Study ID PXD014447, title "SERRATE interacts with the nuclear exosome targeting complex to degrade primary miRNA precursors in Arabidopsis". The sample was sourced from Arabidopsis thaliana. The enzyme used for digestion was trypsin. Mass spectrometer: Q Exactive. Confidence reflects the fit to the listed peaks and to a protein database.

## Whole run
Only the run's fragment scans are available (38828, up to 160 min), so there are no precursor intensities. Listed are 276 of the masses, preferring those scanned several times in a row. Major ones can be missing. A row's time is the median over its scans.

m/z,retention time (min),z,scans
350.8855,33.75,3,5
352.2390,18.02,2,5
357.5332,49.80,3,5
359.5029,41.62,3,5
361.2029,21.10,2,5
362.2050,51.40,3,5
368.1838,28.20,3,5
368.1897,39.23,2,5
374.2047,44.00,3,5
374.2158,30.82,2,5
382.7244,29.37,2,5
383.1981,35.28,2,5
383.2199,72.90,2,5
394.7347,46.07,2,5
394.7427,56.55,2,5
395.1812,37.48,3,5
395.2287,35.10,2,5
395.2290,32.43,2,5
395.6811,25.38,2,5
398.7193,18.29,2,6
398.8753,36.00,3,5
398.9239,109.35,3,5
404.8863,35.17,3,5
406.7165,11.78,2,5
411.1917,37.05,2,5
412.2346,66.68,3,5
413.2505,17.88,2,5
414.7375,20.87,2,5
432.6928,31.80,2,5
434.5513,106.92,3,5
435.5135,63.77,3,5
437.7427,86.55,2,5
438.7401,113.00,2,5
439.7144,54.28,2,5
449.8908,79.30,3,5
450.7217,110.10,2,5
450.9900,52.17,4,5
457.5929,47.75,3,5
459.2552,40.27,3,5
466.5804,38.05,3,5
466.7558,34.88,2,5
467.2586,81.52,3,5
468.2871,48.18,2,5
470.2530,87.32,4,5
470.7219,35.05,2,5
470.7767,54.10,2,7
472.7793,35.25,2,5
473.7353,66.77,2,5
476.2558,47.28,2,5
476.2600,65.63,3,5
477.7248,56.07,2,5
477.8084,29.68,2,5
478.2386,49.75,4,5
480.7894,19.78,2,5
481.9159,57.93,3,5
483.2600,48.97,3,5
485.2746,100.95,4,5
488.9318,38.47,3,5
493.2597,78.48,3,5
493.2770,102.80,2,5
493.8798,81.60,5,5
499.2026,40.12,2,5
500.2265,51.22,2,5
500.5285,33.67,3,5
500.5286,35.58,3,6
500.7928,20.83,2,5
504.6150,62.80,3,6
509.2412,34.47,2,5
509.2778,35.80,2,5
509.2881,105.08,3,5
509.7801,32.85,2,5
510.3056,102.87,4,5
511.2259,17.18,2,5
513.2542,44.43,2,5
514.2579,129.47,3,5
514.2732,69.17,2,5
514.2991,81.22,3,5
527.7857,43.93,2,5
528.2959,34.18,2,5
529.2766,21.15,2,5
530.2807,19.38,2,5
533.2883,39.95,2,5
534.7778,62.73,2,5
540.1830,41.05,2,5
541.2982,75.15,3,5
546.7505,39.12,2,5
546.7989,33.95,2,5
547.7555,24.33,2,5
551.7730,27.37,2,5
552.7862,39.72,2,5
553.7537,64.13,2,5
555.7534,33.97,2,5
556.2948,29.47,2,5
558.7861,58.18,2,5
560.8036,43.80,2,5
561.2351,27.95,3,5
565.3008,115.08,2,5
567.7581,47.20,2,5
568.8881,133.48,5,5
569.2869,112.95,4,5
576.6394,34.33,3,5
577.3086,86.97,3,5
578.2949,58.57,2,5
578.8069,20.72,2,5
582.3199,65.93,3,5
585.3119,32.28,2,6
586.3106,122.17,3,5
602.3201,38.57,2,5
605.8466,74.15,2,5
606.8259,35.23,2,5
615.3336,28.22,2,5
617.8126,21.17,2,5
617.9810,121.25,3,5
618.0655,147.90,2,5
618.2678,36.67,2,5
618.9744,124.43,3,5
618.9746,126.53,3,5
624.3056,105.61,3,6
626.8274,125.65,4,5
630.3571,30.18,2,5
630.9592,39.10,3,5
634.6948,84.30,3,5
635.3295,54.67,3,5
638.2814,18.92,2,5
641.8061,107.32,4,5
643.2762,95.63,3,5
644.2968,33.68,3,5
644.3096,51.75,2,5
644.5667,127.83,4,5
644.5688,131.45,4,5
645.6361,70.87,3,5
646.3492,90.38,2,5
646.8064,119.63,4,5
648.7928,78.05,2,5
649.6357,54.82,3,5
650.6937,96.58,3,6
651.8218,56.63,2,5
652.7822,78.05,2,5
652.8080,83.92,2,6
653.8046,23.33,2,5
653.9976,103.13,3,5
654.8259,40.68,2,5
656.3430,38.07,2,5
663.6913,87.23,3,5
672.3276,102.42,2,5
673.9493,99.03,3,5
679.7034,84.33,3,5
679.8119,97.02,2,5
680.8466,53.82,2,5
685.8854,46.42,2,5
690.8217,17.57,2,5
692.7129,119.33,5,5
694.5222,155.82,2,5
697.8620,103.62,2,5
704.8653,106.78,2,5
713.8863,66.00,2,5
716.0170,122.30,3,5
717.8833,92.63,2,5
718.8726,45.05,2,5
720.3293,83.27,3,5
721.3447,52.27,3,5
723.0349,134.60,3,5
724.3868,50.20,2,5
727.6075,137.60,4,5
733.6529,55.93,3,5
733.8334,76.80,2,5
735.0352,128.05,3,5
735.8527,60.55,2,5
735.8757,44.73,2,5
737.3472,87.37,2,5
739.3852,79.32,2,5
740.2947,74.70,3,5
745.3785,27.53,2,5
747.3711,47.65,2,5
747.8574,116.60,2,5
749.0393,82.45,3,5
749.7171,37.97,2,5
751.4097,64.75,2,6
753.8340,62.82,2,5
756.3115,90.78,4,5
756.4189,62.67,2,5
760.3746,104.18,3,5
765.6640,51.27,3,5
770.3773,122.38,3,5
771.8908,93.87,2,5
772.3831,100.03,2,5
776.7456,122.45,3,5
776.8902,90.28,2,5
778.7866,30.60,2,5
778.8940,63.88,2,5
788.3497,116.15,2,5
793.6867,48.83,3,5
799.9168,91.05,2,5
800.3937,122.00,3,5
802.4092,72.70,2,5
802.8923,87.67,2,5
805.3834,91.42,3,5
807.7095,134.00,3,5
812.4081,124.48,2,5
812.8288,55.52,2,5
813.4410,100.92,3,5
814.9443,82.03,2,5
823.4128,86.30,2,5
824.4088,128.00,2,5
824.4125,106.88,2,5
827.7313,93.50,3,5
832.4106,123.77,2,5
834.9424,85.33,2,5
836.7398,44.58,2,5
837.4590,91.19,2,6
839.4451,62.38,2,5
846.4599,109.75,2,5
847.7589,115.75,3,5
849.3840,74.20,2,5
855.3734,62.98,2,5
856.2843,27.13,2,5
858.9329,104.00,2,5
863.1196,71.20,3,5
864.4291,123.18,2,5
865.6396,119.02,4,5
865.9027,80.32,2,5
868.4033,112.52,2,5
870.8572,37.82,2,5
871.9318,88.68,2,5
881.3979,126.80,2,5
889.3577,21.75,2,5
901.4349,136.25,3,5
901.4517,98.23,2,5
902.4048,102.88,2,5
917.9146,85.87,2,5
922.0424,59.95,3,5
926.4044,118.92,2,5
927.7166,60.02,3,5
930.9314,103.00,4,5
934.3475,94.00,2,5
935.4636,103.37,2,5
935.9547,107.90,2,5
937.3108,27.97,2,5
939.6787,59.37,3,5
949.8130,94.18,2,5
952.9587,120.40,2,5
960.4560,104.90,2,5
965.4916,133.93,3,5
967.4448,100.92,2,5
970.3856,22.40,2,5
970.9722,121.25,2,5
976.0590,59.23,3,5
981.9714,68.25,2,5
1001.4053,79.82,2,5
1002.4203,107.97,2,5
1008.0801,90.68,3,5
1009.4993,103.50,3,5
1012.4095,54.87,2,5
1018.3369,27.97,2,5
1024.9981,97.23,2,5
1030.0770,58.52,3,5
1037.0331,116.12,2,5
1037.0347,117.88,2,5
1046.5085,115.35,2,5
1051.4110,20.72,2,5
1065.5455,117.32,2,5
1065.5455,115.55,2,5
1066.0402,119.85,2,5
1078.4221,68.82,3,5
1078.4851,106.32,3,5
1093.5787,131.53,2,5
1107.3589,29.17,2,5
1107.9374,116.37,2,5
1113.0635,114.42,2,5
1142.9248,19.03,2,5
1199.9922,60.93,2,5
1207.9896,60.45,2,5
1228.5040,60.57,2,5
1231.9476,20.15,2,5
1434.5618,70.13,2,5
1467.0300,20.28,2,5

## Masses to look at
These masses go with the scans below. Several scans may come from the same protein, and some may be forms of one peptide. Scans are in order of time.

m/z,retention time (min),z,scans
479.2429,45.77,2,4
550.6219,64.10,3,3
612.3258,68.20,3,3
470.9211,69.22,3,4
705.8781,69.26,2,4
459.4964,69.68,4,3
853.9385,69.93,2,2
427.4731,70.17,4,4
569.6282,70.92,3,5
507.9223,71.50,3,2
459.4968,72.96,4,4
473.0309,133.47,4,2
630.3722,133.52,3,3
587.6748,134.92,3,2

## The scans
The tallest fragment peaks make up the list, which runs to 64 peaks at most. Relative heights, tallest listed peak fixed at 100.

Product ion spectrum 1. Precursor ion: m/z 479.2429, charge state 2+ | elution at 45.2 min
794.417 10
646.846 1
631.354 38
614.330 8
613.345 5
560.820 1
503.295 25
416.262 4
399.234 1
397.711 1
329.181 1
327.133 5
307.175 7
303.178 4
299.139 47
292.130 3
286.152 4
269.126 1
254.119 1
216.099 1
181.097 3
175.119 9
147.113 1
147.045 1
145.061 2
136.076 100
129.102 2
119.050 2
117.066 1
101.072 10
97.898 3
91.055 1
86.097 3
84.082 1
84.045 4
Matched peaks: imm. Q-NH3 (84.045); imm. L/I (86.097); imm. Q (101.072); imm. Y (136.076); y1 (175.119); int. QS (216.099); y2-NH3 (286.152); int. YQ (292.130); a2 (299.139); y2 (303.178); y5-H2O^2+ (307.175); b2 (327.133); int. QSL (329.181); y6^2+ (397.711); y3-NH3 (399.234); y3 (416.262); y4 (503.295); y5-H2O (613.345); y5-NH3 (614.330); y5 (631.354); y6 (794.417)
Sequence: YYQSLQR
Estimated confidence: 0.99
From: CCHC-type domain-containing protein (A0MEE9)

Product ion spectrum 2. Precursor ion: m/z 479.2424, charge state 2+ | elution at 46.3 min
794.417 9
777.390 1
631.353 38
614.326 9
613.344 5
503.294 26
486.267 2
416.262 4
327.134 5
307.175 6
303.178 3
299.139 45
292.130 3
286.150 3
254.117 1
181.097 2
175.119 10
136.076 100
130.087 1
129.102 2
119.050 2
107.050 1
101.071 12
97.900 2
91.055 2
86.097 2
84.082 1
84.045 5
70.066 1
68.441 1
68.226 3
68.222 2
Same precursor as scan 1. Shared peaks include scan 1's b2, y1, y2, y3, y4, y5 and y6.
Matched peaks: imm. Q-NH3 (84.045); imm. L/I (86.097); imm. Q (101.071); imm. Y (136.076); y1 (175.119); y2-NH3 (286.150); int. YQ (292.130); a2 (299.139); y2 (303.178); y5-H2O^2+ (307.175); b2 (327.134); y3 (416.262); y4-NH3 (486.267); y4 (503.294); y5-H2O (613.344); y5-NH3 (614.326); y5 (631.353); y6-NH3 (777.390); y6 (794.417)
Sequence: YYQSLQR
Estimated confidence: 0.99
From: CCHC-type domain-containing protein (A0MEE9)

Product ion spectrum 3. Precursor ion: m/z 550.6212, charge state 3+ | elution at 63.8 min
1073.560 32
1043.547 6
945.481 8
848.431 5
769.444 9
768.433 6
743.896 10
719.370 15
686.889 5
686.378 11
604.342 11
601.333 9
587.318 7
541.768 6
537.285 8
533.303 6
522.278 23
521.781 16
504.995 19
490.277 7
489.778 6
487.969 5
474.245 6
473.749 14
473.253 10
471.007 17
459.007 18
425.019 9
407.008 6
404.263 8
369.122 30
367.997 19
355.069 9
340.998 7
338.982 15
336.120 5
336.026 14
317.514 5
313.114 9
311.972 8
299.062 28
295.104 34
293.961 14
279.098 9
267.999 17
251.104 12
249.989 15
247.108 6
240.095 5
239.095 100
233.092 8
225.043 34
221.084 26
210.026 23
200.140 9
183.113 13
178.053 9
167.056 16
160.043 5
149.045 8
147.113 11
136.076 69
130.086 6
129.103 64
Matched peaks: y1-H2O (129.103); y1-NH3 (130.086); imm. Y (136.076); y1 (147.113); a2 (251.104); b2 (279.098); b3 (336.120); y3 (404.263); y4 (533.303); y10^2+ (537.285); y5-NH3 (587.318); y11^2+ (601.333); y5 (604.342); y13^2+ (686.378); y6 (719.370); y14^2+ (743.896); y10 (1073.560)
Sequence: YDGLKPGSLDAETRK
Estimated confidence: 0.99
From: CCHC-type domain-containing protein (A0MEE9)

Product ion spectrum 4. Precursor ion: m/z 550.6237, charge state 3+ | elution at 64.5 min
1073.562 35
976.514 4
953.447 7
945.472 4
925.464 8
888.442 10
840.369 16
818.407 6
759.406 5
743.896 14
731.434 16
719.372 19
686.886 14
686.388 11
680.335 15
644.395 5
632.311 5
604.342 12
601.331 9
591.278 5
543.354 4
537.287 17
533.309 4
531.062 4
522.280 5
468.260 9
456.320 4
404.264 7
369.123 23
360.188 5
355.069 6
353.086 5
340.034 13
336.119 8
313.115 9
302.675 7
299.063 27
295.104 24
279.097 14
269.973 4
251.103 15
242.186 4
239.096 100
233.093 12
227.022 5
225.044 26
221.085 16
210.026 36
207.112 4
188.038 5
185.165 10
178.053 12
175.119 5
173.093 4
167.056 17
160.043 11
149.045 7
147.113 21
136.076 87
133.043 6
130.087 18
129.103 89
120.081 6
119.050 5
Same precursor as scan 3. Recurring here: scan 3's y4, y5, y6, y10, y10^2+, y11^2+, y13^2+ and y14^2+.
Matched peaks: y1-H2O (129.103); y1-NH3 (130.087); imm. Y (136.076); y1 (147.113); a2 (251.103); b2 (279.097); y5^2+ (302.675); b3 (336.119); y6^2+ (360.188); y3 (404.264); y4 (533.309); y10^2+ (537.287); y11^2+ (601.331); y5 (604.342); y13^2+ (686.388); y13^2+ M+1 (686.886); y6 (719.372); y14^2+ (743.896); b8 (818.407); y9 (976.514); y10 (1073.562)
Sequence: YDGLKPGSLDAETRK
Estimated confidence: 0.99
From: CCHC-type domain-containing protein (A0MEE9)

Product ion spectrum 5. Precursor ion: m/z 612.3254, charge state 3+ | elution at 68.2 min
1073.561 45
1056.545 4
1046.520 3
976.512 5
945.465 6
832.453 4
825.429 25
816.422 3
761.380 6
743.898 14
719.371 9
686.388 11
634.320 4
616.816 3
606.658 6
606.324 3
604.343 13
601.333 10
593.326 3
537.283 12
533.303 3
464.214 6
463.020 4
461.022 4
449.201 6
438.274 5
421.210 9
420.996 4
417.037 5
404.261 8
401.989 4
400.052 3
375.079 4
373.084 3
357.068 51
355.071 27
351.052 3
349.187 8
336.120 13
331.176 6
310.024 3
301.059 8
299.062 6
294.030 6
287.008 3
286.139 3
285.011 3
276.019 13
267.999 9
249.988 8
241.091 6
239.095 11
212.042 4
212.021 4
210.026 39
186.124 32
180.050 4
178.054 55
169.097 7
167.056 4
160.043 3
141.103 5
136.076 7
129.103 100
Compared with scan 4, the neutral mass is about 185.11 Da heavier. Shared peaks include that scan's y5, y6, y9, y10, y10^2+, y11^2+, y13^2+ and y14^2+. Moved by the same mass: scan 4's b2 to 464.214 (b4 here).
Matched peaks: y1-H2O (129.103); imm. Y (136.076); b2-NH3 (169.097); b2 (186.124); int. DGL (286.139); b3-H2O (331.176); int. YDG (336.120); b3 (349.187); y3 (404.261); int. YDGL (449.201); b4 (464.214); y4 (533.303); y10^2+ (537.283); y11^2+ (601.333); y5 (604.343); precursor-H2O^3+ (606.324); precursor-NH3^3+ (606.658); b6 (634.320); y13^2+ (686.388); y6 (719.371); y14^2+ (743.898); y15-H2O^2+ (816.422); y15^2+ (825.429); y7 (832.453); y9 (976.512); y10-NH3 (1056.545); y10 (1073.561)
Sequence: GKYDGLKPGSLDAETRK
Estimated confidence: 0.99
From: CCHC-type domain-containing protein (A0MEE9)

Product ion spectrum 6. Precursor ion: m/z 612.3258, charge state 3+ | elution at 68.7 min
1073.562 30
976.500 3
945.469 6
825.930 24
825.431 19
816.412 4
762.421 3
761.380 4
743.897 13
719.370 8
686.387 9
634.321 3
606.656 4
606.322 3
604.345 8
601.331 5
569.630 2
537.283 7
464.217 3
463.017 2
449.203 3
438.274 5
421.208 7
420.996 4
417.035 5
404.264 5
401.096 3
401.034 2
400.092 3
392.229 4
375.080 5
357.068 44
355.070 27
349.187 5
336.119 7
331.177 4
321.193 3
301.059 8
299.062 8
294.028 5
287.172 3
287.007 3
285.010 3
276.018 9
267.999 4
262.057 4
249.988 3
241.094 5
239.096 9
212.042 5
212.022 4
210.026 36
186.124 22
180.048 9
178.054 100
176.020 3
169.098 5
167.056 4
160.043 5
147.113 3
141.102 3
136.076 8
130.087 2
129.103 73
The same precursor as scan 5 and at about the same time. Shared peaks include scan 5's y6, y9, y10, y10^2+, y11^2+, y13^2+, y14^2+ and y15^2+.
Matched peaks: y1-H2O (129.103); y1-NH3 (130.087); imm. Y (136.076); y1 (147.113); b2-NH3 (169.098); b2 (186.124); a3 (321.193); b3-H2O (331.177); int. YDG (336.119); b3 (349.187); y3 (404.264); int. YDGL (449.203); b4 (464.217); y10^2+ (537.283); y11^2+ (601.331); y5 (604.345); precursor-H2O^3+ (606.322); precursor-NH3^3+ (606.656); b6 (634.321); y13^2+ (686.387); y6 (719.370); y14^2+ (743.897); b7 (762.421); y15-H2O^2+ (816.412); y15^2+ (825.431); y15^2+ M+1 (825.930); y9 (976.500); y10 (1073.562)
Sequence: GKYDGLKPGSLDAETRK
Estimated confidence: 0.99
From: CCHC-type domain-containing protein (A0MEE9)

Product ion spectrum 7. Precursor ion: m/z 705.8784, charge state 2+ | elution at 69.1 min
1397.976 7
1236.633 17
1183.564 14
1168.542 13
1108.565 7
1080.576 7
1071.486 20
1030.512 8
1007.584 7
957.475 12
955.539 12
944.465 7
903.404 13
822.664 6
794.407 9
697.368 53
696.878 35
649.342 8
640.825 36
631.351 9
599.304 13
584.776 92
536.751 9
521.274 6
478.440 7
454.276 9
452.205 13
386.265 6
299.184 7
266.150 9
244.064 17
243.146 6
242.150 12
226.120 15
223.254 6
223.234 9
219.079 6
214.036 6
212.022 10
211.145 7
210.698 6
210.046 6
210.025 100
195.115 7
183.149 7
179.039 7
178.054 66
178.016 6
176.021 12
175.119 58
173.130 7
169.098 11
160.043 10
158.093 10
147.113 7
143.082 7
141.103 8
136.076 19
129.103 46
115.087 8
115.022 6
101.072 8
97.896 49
Relative to scan 1, the neutral mass is about 453.27 Da heavier. Shared peaks include that scan's y1, y5 and y6.
Matched peaks: imm. Q (101.072); imm. Y (136.076); y1-NH3 (158.093); y1 (175.119); a2 (183.149); b2 (211.145); b4 (454.276); y5 (631.351); y10-NH3^2+ (640.825); y10^2+ (649.342); precursor-H2O^2+ (696.878); precursor-NH3^2+ (697.368); y6 (794.407); y7 (957.475); a9 (1080.576); b9 (1108.565); y9-NH3 (1183.564); b10 (1236.633)
Sequence: LPSRYYQSLQR
Estimated confidence: 0.99
From: CCHC-type domain-containing protein (A0MEE9)

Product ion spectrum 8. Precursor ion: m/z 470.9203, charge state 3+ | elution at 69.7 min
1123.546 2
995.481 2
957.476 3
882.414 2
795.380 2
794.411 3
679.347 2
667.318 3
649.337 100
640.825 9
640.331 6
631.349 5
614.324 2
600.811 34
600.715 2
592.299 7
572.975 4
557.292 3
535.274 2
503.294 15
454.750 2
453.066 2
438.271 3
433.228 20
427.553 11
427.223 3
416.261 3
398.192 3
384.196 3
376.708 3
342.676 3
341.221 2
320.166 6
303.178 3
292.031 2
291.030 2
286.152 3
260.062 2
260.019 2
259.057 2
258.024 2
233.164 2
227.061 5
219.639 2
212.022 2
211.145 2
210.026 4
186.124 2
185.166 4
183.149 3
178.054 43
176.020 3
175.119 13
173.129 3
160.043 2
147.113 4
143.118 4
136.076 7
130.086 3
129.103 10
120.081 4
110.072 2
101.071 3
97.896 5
The same neutral mass as scan 7, at another charge. Recurring here: scan 7's b2, y1, y5, y6, y7 and y10^2+.
Matched peaks: imm. Q (101.071); imm. Y (136.076); y1 (175.119); a2 (183.149); b2 (211.145); y2-NH3 (286.152); y2 (303.178); y3 (416.261); y10^3+ (433.228); y4 (503.294); y8^2+ (557.292); y9-NH3^2+ (592.299); y9^2+ (600.811); y5-NH3 (614.324); y5 (631.349); y10-H2O^2+ (640.331); y10-NH3^2+ (640.825); y10^2+ (649.337); int. PSRYY (667.318); y6 (794.411); int. PSRYYQ (795.380); y7 (957.476); b8 (995.481)
Sequence: LPSRYYQSLQR
Estimated confidence: 0.99
From: CCHC-type domain-containing protein (A0MEE9)

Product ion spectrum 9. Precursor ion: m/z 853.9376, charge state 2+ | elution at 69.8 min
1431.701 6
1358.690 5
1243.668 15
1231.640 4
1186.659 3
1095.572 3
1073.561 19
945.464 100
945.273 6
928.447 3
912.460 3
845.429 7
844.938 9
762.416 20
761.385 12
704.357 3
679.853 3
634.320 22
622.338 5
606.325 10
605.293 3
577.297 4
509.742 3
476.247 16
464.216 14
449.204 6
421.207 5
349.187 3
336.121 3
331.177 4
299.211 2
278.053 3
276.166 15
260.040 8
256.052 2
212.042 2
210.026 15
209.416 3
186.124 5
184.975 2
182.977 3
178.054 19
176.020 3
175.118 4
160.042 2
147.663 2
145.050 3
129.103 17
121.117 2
Relative to scan 5, this peptide measures about 128.09 Da lighter. Recurring here: that scan's b2, b3, b4 and b6. Shifted by that mass, divided by the ion's charge: that scan's y3 to 276.166 (y2 here), y5 to 476.247 (y4 here), y7 to 704.357 (y6 here), y10 to 945.464 (y9 here), y13^2+ to 622.338 (y12^2+ here).
Matched peaks: y1 (175.118); b2 (186.124); y2 (276.166); b3-H2O (331.177); int. YDG (336.121); b3 (349.187); int. YDGL (449.204); b4 (464.216); y4 (476.247); a6 (606.325); y12^2+ (622.338); b6 (634.320); y13^2+ (679.853); y6 (704.357); y14^2+ (761.385); b7 (762.416); precursor-H2O^2+ (844.938); precursor-NH3^2+ (845.429); y9-NH3 (928.447); y9 (945.464); y10 (1073.561); y11 (1186.659); b12 (1231.640); y12 (1243.668); y13 (1358.690); b14 (1431.701)
Sequence: GKYDGLKPGSLDAETR
Estimated confidence: 0.99
From: CCHC-type domain-containing protein (A0MEE9)

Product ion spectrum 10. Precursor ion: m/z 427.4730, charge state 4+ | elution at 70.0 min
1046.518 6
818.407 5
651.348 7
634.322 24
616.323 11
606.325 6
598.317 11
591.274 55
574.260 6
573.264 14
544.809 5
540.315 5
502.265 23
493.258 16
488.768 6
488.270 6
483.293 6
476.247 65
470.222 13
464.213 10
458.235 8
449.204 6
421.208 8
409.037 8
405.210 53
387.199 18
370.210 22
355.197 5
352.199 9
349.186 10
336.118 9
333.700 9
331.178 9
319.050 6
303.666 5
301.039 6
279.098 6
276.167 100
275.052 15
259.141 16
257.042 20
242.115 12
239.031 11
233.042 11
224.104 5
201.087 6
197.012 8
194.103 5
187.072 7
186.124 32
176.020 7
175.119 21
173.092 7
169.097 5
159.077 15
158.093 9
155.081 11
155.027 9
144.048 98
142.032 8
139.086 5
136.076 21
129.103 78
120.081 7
Same neutral mass as scan 9, in a different charge state and at about the same time. Recurring here: that scan's b2, b3, b4, b6, y1, y2 and y4.
Matched peaks: imm. Y (136.076); int. PG (155.081); y1-NH3 (158.093); int. DA-CO (159.077); b2-NH3 (169.097); int. AE-CO (173.092); y1 (175.119); b2 (186.124); int. DA (187.072); y3-H2O^2+ (194.103); int. AE (201.087); int. PGS-H2O (224.104); int. PGS (242.115); y2-NH3 (259.141); y2 (276.167); int. YD (279.098); b3-H2O (331.178); int. YDG (336.118); b3 (349.186); int. PGSL (355.197); int. KPGS (370.210); y3-H2O (387.199); y3 (405.210); int. YDGL (449.204); y4-H2O (458.235); b4 (464.213); int. PGSLD (470.222); y4 (476.247); b10-H2O^2+ (493.258); b10^2+ (502.265); y5-H2O (573.264); y5 (591.274); a6 (606.325); b12^2+ (616.323); b6 (634.322)
Sequence: GKYDGLKPGSLDAETR
Estimated confidence: 0.99
From: CCHC-type domain-containing protein (A0MEE9)

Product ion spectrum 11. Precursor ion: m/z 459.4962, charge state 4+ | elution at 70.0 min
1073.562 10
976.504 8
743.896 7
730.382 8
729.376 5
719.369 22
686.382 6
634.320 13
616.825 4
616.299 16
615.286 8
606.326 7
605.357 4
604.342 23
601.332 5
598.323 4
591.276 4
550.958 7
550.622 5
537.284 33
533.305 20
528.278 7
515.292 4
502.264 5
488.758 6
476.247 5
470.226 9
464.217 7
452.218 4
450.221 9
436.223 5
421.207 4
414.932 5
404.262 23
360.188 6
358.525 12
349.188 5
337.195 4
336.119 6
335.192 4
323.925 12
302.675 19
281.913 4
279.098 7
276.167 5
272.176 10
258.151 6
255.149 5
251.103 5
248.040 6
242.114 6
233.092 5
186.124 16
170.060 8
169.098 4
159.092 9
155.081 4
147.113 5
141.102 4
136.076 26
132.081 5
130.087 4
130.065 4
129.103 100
The same neutral mass as scan 6, at another charge. Shared peaks include scan 6's y5, y6, y9, y10, y10^2+, y11^2+, y13^2+ and y14^2+.
Matched peaks: y1-H2O (129.103); y1-NH3 (130.087); imm. Y (136.076); y1 (147.113); int. PG (155.081); b2-NH3 (169.098); b2 (186.124); int. PGS (242.114); int. YD-CO (251.103); y4-H2O^2+ (258.151); int. YD (279.098); y5^2+ (302.675); int. YDG (336.119); b3 (349.188); y10^3+ (358.525); y6^2+ (360.188); y3 (404.262); a4 (436.223); b4 (464.217); int. PGSLD (470.226); y9^2+ (488.758); b10^2+ (502.264); y4-H2O (515.292); y10-H2O^2+ (528.278); y4 (533.305); y10^2+ (537.284); y15^3+ (550.622); y15^3+ M+1 (550.958); y11^2+ (601.332); y5 (604.342); a6 (606.326); b6 (634.320); y13^2+ (686.382); y6 (719.369); y14^2+ (743.896); y9 (976.504); y10 (1073.562)
Sequence: GKYDGLKPGSLDAETRK
Estimated confidence: 0.99
From: CCHC-type domain-containing protein (A0MEE9)

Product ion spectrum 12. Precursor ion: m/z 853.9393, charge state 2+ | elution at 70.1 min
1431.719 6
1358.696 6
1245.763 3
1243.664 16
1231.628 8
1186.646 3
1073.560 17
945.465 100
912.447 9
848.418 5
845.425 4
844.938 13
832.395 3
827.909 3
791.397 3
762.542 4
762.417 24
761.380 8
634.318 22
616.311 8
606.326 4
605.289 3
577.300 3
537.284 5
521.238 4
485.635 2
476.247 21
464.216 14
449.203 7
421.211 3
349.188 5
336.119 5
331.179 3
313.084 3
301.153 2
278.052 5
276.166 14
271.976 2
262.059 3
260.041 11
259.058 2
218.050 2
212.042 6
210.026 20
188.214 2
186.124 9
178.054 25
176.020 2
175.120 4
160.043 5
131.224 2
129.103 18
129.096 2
Same neutral mass as scan 10, at another charge and at about the same time. Shared peaks include scan 10's b2, b3, b4, b6, y1, y2 and y4.
Matched peaks: y1 (175.120); b2 (186.124); y2 (276.166); b3-H2O (331.179); int. YDG (336.119); b3 (349.188); int. YDGL (449.203); b4 (464.216); y4 (476.247); b5 (521.238); y10^2+ (537.284); a6 (606.326); b6 (634.318); y14^2+ (761.380); b7 (762.417); y7 (791.397); precursor-H2O^2+ (844.938); precursor-NH3^2+ (845.425); y8 (848.418); y9 (945.465); y10 (1073.560); y11 (1186.646); b12 (1231.628); y12 (1243.664); y13 (1358.696); b14 (1431.719)
Sequence: GKYDGLKPGSLDAETR
Estimated confidence: 0.99
From: CCHC-type domain-containing protein (A0MEE9)

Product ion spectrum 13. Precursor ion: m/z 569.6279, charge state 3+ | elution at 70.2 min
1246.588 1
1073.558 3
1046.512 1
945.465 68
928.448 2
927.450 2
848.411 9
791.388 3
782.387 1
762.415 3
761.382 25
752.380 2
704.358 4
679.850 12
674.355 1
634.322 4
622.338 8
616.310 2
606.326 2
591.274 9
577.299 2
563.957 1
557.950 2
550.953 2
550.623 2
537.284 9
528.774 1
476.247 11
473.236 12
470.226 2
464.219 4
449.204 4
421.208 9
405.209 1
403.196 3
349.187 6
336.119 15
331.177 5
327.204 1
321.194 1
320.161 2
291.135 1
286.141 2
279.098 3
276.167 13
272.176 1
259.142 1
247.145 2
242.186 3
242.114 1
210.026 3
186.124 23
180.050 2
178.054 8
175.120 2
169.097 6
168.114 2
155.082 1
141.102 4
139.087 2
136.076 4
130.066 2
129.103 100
The same neutral mass as scan 10, in a different charge state and at about the same time. The peaks in common include that scan's b3, b4, b6, y1, y2, y3, y4 and y5.
Matched peaks: imm. Y (136.076); int. PG (155.082); b2-H2O (168.114); b2-NH3 (169.097); y1 (175.120); b2 (186.124); int. PGS (242.114); int. LK (242.186); y2-NH3 (259.142); y2 (276.167); int. YD (279.098); int. DGL (286.141); a3 (321.194); b3-H2O (331.177); int. YDG (336.119); b3 (349.187); y3 (405.209); int. YDGL (449.204); b4 (464.219); int. PGSLD (470.226); y9^2+ (473.236); y4 (476.247); y10-NH3^2+ (528.774); y10^2+ (537.284); y15^3+ (550.623); y15^3+ M+1 (550.953); precursor-NH3^3+ (563.957); y5 (591.274); a6 (606.326); y12^2+ (622.338); b6 (634.322); y13^2+ (679.850); y6 (704.358); y14-H2O^2+ (752.380); y14^2+ (761.382); b7 (762.415); y7 (791.388); y8 (848.411); y9-H2O (927.450); y9-H2O M+1 (928.448); y9 (945.465); y10 (1073.558)
Sequence: GKYDGLKPGSLDAETR
Estimated confidence: 0.99
From: CCHC-type domain-containing protein (A0MEE9)

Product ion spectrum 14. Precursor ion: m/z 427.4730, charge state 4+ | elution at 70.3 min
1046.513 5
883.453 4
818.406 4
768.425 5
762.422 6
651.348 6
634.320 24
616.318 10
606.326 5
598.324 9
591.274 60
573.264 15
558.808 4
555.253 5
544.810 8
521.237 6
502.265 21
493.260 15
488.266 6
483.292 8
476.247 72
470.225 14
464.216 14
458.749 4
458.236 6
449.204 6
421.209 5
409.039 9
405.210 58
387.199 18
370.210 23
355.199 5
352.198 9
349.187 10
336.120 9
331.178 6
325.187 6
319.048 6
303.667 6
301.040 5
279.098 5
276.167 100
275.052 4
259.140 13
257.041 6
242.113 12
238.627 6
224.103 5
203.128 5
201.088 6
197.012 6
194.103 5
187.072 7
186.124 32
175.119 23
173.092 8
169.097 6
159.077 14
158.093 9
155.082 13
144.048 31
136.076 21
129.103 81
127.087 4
Same precursor as scan 10 and at about the same time. Recurring here: that scan's b6, b10^2+, b12^2+, y1, y2, y3, y4 and y5.
Matched peaks: int. PG-CO (127.087); imm. Y (136.076); int. PG (155.082); y1-NH3 (158.093); int. DA-CO (159.077); b2-NH3 (169.097); int. AE-CO (173.092); y1 (175.119); b2 (186.124); int. DA (187.072); y3-H2O^2+ (194.103); int. AE (201.088); int. PGS-H2O (224.103); y4^2+ (238.627); int. PGS (242.113); y2-NH3 (259.140); y2 (276.167); int. YD (279.098); b3-H2O (331.178); int. YDG (336.120); b3 (349.187); int. PGSL (355.199); int. KPGS (370.210); y3-H2O (387.199); y3 (405.210); int. YDGL (449.204); y4-H2O (458.236); b9^2+ (458.749); b4 (464.216); int. PGSLD (470.225); y4 (476.247); b10-H2O^2+ (493.260); b10^2+ (502.265); b5 (521.237); b11^2+ (558.808); y5-H2O (573.264); y5 (591.274); a6 (606.326); b12^2+ (616.318); b6 (634.320); b7 (762.422)
Sequence: GKYDGLKPGSLDAETR
Estimated confidence: 0.99
From: CCHC-type domain-containing protein (A0MEE9)

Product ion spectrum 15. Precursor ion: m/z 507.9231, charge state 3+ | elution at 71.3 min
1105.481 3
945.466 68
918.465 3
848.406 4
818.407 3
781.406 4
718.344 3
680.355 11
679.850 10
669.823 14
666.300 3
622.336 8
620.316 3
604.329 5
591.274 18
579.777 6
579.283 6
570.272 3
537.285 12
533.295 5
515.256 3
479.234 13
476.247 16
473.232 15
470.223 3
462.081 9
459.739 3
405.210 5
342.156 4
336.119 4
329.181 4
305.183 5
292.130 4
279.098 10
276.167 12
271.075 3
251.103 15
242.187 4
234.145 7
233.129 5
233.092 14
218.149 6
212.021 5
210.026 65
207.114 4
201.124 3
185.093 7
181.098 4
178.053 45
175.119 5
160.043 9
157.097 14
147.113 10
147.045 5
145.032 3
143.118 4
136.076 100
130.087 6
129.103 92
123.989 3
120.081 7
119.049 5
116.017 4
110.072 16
Against scan 3, the neutral mass is about 128.09 Da lighter. The peaks in common include scan 3's b2 and b3. Shifted by that mass: that scan's y3 to 276.167 (y2 here), y4 to 405.210 (y3 here), y5 to 476.247 (y4 here), y6 to 591.274 (y5 here), y10 to 945.466 (y9 here).
Matched peaks: imm. Y (136.076); y1 (175.119); a2 (251.103); y2 (276.167); b2 (279.098); b3 (336.119); y3 (405.210); int. PGSLD (470.223); y9^2+ (473.232); y4 (476.247); y10^2+ (537.285); y5 (591.274); y12^2+ (622.336); y13^2+ (679.850); y13^2+ M+1 (680.355); b8 (818.407); y8 (848.406); y9 (945.466)
Sequence: YDGLKPGSLDAETR
Estimated confidence: 0.99
From: CCHC-type domain-containing protein (A0MEE9)

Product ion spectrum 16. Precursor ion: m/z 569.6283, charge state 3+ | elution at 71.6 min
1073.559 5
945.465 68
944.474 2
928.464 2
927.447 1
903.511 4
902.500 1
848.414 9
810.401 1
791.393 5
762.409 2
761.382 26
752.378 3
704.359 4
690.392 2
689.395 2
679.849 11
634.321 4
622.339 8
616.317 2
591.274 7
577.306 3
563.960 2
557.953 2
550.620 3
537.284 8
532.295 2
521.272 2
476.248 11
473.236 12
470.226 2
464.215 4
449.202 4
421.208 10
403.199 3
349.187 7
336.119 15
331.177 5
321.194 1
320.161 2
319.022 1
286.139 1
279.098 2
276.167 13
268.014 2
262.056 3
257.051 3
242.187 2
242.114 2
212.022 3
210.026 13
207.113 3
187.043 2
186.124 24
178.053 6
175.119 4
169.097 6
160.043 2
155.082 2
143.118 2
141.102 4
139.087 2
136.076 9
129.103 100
Same neutral mass as scan 10, in a different charge state, but 2 min later. The peaks in common include scan 10's b3, b4, b6, b12^2+, y1, y2, y4 and y5.
Matched peaks: imm. Y (136.076); int. PG (155.082); b2-NH3 (169.097); y1 (175.119); b2 (186.124); int. PGS (242.114); int. LK (242.187); y2 (276.167); int. YD (279.098); int. DGL (286.139); a3 (321.194); b3-H2O (331.177); int. YDG (336.119); b3 (349.187); int. YDGL (449.202); b4 (464.215); int. PGSLD (470.226); y9^2+ (473.236); y4 (476.248); y10^2+ (537.284); y15^3+ (550.620); precursor-NH3^3+ (563.960); y5 (591.274); b12^2+ (616.317); y12^2+ (622.339); b6 (634.321); y13^2+ (679.849); y6 (704.359); y14-H2O^2+ (752.378); y14^2+ (761.382); b7 (762.409); y7 (791.393); y8 (848.414); y9-H2O (927.447); y9 (945.465); y10 (1073.559)
Sequence: GKYDGLKPGSLDAETR
Estimated confidence: 0.99
From: CCHC-type domain-containing protein (A0MEE9)

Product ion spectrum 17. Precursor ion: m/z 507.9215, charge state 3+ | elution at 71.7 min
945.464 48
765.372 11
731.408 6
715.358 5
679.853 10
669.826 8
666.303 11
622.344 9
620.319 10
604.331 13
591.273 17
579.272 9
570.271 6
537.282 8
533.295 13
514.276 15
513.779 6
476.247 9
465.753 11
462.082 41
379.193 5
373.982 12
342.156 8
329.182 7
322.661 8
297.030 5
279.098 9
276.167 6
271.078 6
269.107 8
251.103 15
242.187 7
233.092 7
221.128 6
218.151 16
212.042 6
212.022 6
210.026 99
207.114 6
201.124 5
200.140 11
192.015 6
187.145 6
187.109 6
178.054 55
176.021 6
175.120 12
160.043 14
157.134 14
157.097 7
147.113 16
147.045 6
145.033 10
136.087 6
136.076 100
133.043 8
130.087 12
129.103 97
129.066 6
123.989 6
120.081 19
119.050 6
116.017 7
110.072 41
Same precursor as scan 15 and at about the same time. The peaks in common include that scan's y1, y2, y4, y5, y9, y10^2+, y12^2+ and y13^2+.
Matched peaks: imm. Y (136.076); y1 (175.120); a2 (251.103); y2 (276.167); b2 (279.098); y4 (476.247); y10^2+ (537.282); y5 (591.273); y12^2+ (622.344); y13^2+ (679.853); y9 (945.464)
Sequence: YDGLKPGSLDAETR
Estimated confidence: 0.99
From: CCHC-type domain-containing protein (A0MEE9)

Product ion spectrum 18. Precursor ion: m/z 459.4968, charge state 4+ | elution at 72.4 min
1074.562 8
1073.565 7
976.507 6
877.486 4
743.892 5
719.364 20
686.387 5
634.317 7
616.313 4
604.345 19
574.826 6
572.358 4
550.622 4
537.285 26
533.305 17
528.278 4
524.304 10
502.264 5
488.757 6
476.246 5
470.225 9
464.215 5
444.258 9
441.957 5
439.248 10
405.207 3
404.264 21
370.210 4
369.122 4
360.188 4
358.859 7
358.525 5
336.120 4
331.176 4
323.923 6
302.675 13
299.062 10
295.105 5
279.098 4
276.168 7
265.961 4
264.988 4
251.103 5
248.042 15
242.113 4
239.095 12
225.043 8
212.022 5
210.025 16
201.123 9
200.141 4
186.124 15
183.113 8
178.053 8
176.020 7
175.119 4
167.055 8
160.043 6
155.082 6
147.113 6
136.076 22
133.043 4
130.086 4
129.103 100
The same precursor as scan 11, but 2 min later. Shared peaks include that scan's y9, y9^2+, y10, y10^2+, y10^3+, y13^2+, y14^2+ and y15^3+.
Matched peaks: y1-H2O (129.103); y1-NH3 (130.086); imm. Y (136.076); y1 (147.113); b2 (186.124); int. PGS (242.113); y5^2+ (302.675); b3-H2O (331.176); int. YDG (336.120); y10^3+ (358.525); y10^3+ M+1 (358.859); y6^2+ (360.188); int. KPGS (370.210); y3 (404.264); b4 (464.215); int. PGSLD (470.225); y9^2+ (488.757); b10^2+ (502.264); y10-H2O^2+ (528.278); y4 (533.305); y10^2+ (537.285); y15^3+ (550.622); y5 (604.345); b12^2+ (616.313); b6 (634.317); y13^2+ (686.387); y6 (719.364); y14^2+ (743.892); y9 (976.507); y10 (1073.565); y10 M+1 (1074.562)
Sequence: GKYDGLKPGSLDAETRK
Estimated confidence: 0.99
From: CCHC-type domain-containing protein (A0MEE9)

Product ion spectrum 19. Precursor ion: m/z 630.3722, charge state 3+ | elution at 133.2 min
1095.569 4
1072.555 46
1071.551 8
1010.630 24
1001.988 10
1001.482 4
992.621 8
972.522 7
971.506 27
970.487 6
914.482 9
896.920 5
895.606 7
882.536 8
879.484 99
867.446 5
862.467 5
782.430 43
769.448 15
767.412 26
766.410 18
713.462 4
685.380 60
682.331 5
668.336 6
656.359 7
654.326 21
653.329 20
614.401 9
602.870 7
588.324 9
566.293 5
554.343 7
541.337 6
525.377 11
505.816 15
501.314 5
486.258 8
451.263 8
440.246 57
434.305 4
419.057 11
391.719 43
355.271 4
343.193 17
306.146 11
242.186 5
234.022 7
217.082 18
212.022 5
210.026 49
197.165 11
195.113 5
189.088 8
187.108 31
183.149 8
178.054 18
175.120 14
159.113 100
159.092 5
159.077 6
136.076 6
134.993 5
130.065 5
Matched peaks: imm. W (159.092); y1 (175.120); int. PP (195.113); b2 (242.186); y5^2+ (343.193); b3 (355.271); y6^2+ (391.719); y7^2+ (440.246); int. KELD (486.258); b9^2+ (505.816); b5 (525.377); b10^2+ (554.343); y4 (588.324); b11^2+ (602.870); y5 (685.380); y6 (782.430); y7-NH3 (862.467); y7 (879.484); b8 (895.606); b9-H2O (992.621); b9 (1010.630)
Sequence: KLLGLKELDPPPWLNR
Estimated confidence: 0.99
From: CCHC-type domain-containing protein (A0MEE9)
Further peaks fit a co-eluting peptide: SVTGFLSDLYR (2+), giving b2 (187.108); y4 (566.293); y5 (653.329); y6 (766.410); y9 (1071.551)

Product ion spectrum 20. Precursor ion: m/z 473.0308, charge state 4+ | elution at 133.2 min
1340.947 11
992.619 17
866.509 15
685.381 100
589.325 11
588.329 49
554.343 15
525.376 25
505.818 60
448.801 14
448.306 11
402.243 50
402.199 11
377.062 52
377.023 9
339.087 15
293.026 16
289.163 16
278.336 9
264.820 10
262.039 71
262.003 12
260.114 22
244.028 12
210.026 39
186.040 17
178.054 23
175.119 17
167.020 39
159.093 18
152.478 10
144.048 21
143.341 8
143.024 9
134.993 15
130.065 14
The same neutral mass as scan 19, in a different charge state and at about the same time. Recurring here: that scan's b5, b9^2+, b10^2+, y1, y4 and y5.
Matched peaks: imm. W (159.093); y1 (175.119); y2 (289.163); y3 (402.243); b8^2+ (448.306); b9^2+ (505.818); b5 (525.376); b10^2+ (554.343); y4 (588.329); y5 (685.381); b9-H2O (992.619)
Sequence: KLLGLKELDPPPWLNR
Estimated confidence: 0.99
From: CCHC-type domain-containing protein (A0MEE9)

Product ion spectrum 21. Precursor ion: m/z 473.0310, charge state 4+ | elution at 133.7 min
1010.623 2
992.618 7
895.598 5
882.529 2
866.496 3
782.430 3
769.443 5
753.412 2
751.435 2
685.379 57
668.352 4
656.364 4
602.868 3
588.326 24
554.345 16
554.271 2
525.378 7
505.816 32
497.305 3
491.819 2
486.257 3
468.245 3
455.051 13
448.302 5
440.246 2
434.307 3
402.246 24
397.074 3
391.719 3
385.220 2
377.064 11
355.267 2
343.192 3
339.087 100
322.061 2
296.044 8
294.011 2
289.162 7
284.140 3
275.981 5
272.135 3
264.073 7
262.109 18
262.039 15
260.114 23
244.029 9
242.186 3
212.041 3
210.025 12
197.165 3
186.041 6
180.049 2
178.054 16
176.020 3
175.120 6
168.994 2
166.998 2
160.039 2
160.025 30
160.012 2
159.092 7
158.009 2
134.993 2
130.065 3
Same neutral mass as scan 19, in a different charge state. The peaks in common include scan 19's b11^2+, y1, y4, y5, y5^2+, y6, y6^2+ and y7^2+.
Matched peaks: imm. W (159.092); y1 (175.120); b2 (242.186); y2-NH3 (272.135); int. PW (284.140); y2 (289.162); y5^2+ (343.192); b3 (355.267); y3-NH3 (385.220); y6^2+ (391.719); y3 (402.246); y7^2+ (440.246); b8^2+ (448.302); int. KELD (486.257); b9-NH3^2+ (497.305); b9^2+ (505.816); b5 (525.378); b10^2+ (554.345); y4 (588.326); b11^2+ (602.868); y5-NH3 (668.352); y5 (685.379); y6 (782.430); b8 (895.598); b9-H2O (992.618); b9 (1010.623)
Sequence: KLLGLKELDPPPWLNR
Estimated confidence: 0.99
From: CCHC-type domain-containing protein (A0MEE9)

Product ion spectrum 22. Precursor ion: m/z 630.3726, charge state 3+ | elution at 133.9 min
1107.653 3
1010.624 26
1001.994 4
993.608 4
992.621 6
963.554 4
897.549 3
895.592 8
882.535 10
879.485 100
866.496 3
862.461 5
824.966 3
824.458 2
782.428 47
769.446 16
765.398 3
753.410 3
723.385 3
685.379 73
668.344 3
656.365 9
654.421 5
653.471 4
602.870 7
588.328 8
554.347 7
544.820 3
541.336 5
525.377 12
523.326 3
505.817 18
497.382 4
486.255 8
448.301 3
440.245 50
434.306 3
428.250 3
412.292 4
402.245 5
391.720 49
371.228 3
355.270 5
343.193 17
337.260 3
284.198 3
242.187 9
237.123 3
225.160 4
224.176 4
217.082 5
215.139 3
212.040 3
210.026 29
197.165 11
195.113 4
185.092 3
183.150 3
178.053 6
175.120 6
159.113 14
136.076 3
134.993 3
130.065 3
The same neutral mass as scan 21, in a different charge state and at about the same time. Recurring here: scan 21's y1, y3, y4, y5, y5^2+, y6, y6^2+ and y7^2+.
Matched peaks: y1 (175.120); int. PP (195.113); b2-H2O (224.176); b2-NH3 (225.160); b2 (242.187); int. LLG (284.198); b3-H2O (337.260); y5^2+ (343.193); b3 (355.270); int. LKE (371.228); y6^2+ (391.720); y3 (402.245); b4 (412.292); int. GLKE (428.250); y7^2+ (440.245); b8^2+ (448.301); int. KELD (486.255); a5 (497.382); b9^2+ (505.817); b5 (525.377); b10^2+ (554.347); y4 (588.328); b11^2+ (602.870); b6 (653.471); y5-NH3 (668.344); y5 (685.379); y6-NH3 (765.398); y6 (782.428); y14^2+ (824.458); y14^2+ M+1 (824.966); y7-NH3 (862.461); y7 (879.485); b8 (895.592); b9-H2O (992.621); b9-NH3 (993.608); b9 (1010.624)
Sequence: KLLGLKELDPPPWLNR
Estimated confidence: 0.99
From: CCHC-type domain-containing protein (A0MEE9)

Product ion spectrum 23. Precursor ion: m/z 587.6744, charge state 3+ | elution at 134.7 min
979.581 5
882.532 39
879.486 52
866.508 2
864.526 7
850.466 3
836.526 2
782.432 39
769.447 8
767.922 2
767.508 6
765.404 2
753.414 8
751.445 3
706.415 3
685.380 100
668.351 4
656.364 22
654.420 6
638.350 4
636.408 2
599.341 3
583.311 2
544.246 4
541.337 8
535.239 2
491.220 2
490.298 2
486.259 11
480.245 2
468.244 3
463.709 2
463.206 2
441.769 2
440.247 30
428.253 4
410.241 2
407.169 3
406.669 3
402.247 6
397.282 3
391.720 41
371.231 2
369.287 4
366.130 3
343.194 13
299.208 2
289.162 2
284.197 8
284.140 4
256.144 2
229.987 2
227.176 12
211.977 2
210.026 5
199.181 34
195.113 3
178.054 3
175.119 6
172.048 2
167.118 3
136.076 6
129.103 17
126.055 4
Compared with scan 20, this peptide measures about 128.09 Da lighter. Shared peaks include scan 20's y1, y2, y3 and y5. Shifted by that mass, divided by the ion's charge: that scan's b5 to 397.282 (b4 here), b9^2+ to 441.769 (b8^2+ here), b10^2+ to 490.298 (b9^2+ here).
Matched peaks: int. PP-CO (167.118); y1 (175.119); int. PP (195.113); a2 (199.181); b2 (227.176); int. PW-CO (256.144); int. PW (284.140); b3 (284.197); y2 (289.162); int. GLK (299.208); y5^2+ (343.194); a4 (369.287); int. LKE (371.231); y6^2+ (391.720); b4 (397.282); y3 (402.247); int. GLKE (428.253); y7^2+ (440.247); b8^2+ (441.769); int. KELD (486.259); b9^2+ (490.298); b6-H2O (636.408); b6 (654.420); y5-NH3 (668.351); y5 (685.380); y6-NH3 (765.404); b7 (767.508); y13^2+ (767.922); y6 (782.432); b8-H2O (864.526); y7 (879.486); b8 (882.532); b9 (979.581)
Sequence: LLGLKELDPPPWLNR
Estimated confidence: 0.99
From: CCHC-type domain-containing protein (A0MEE9)

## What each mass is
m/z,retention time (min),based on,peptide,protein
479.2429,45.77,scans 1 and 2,YYQSLQR,CCHC-type domain-containing protein (A0MEE9)
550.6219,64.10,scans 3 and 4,YDGLKPGSLDAETRK,CCHC-type domain-containing protein (A0MEE9)
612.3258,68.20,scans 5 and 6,GKYDGLKPGSLDAETRK,CCHC-type domain-containing protein (A0MEE9)
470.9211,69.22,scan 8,LPSRYYQSLQR,CCHC-type domain-containing protein (A0MEE9)
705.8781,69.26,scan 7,LPSRYYQSLQR,CCHC-type domain-containing protein (A0MEE9)
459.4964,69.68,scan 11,GKYDGLKPGSLDAETRK,CCHC-type domain-containing protein (A0MEE9)
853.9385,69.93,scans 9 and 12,GKYDGLKPGSLDAETR,CCHC-type domain-containing protein (A0MEE9)
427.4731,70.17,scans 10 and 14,GKYDGLKPGSLDAETR,CCHC-type domain-containing protein (A0MEE9)
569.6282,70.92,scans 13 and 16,GKYDGLKPGSLDAETR,CCHC-type domain-containing protein (A0MEE9)
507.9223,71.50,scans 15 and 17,YDGLKPGSLDAETR,CCHC-type domain-containing protein (A0MEE9)
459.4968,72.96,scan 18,GKYDGLKPGSLDAETRK,CCHC-type domain-containing protein (A0MEE9)
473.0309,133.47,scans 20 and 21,KLLGLKELDPPPWLNR,CCHC-type domain-containing protein (A0MEE9)
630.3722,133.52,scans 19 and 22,KLLGLKELDPPPWLNR,CCHC-type domain-containing protein (A0MEE9)
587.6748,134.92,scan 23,LLGLKELDPPPWLNR,CCHC-type domain-containing protein (A0MEE9)

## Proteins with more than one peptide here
- Scans 1, 2, 3, 4, 5, 6, 7, 8, 9, 10, 11, 12, 13, 14, 15, 16, 17, 18, 19, 20, 21, 22 and 23: 8 peptides of CCHC-type domain-containing protein (A0MEE9). These scans cover residues 239-281 of its 406 residues.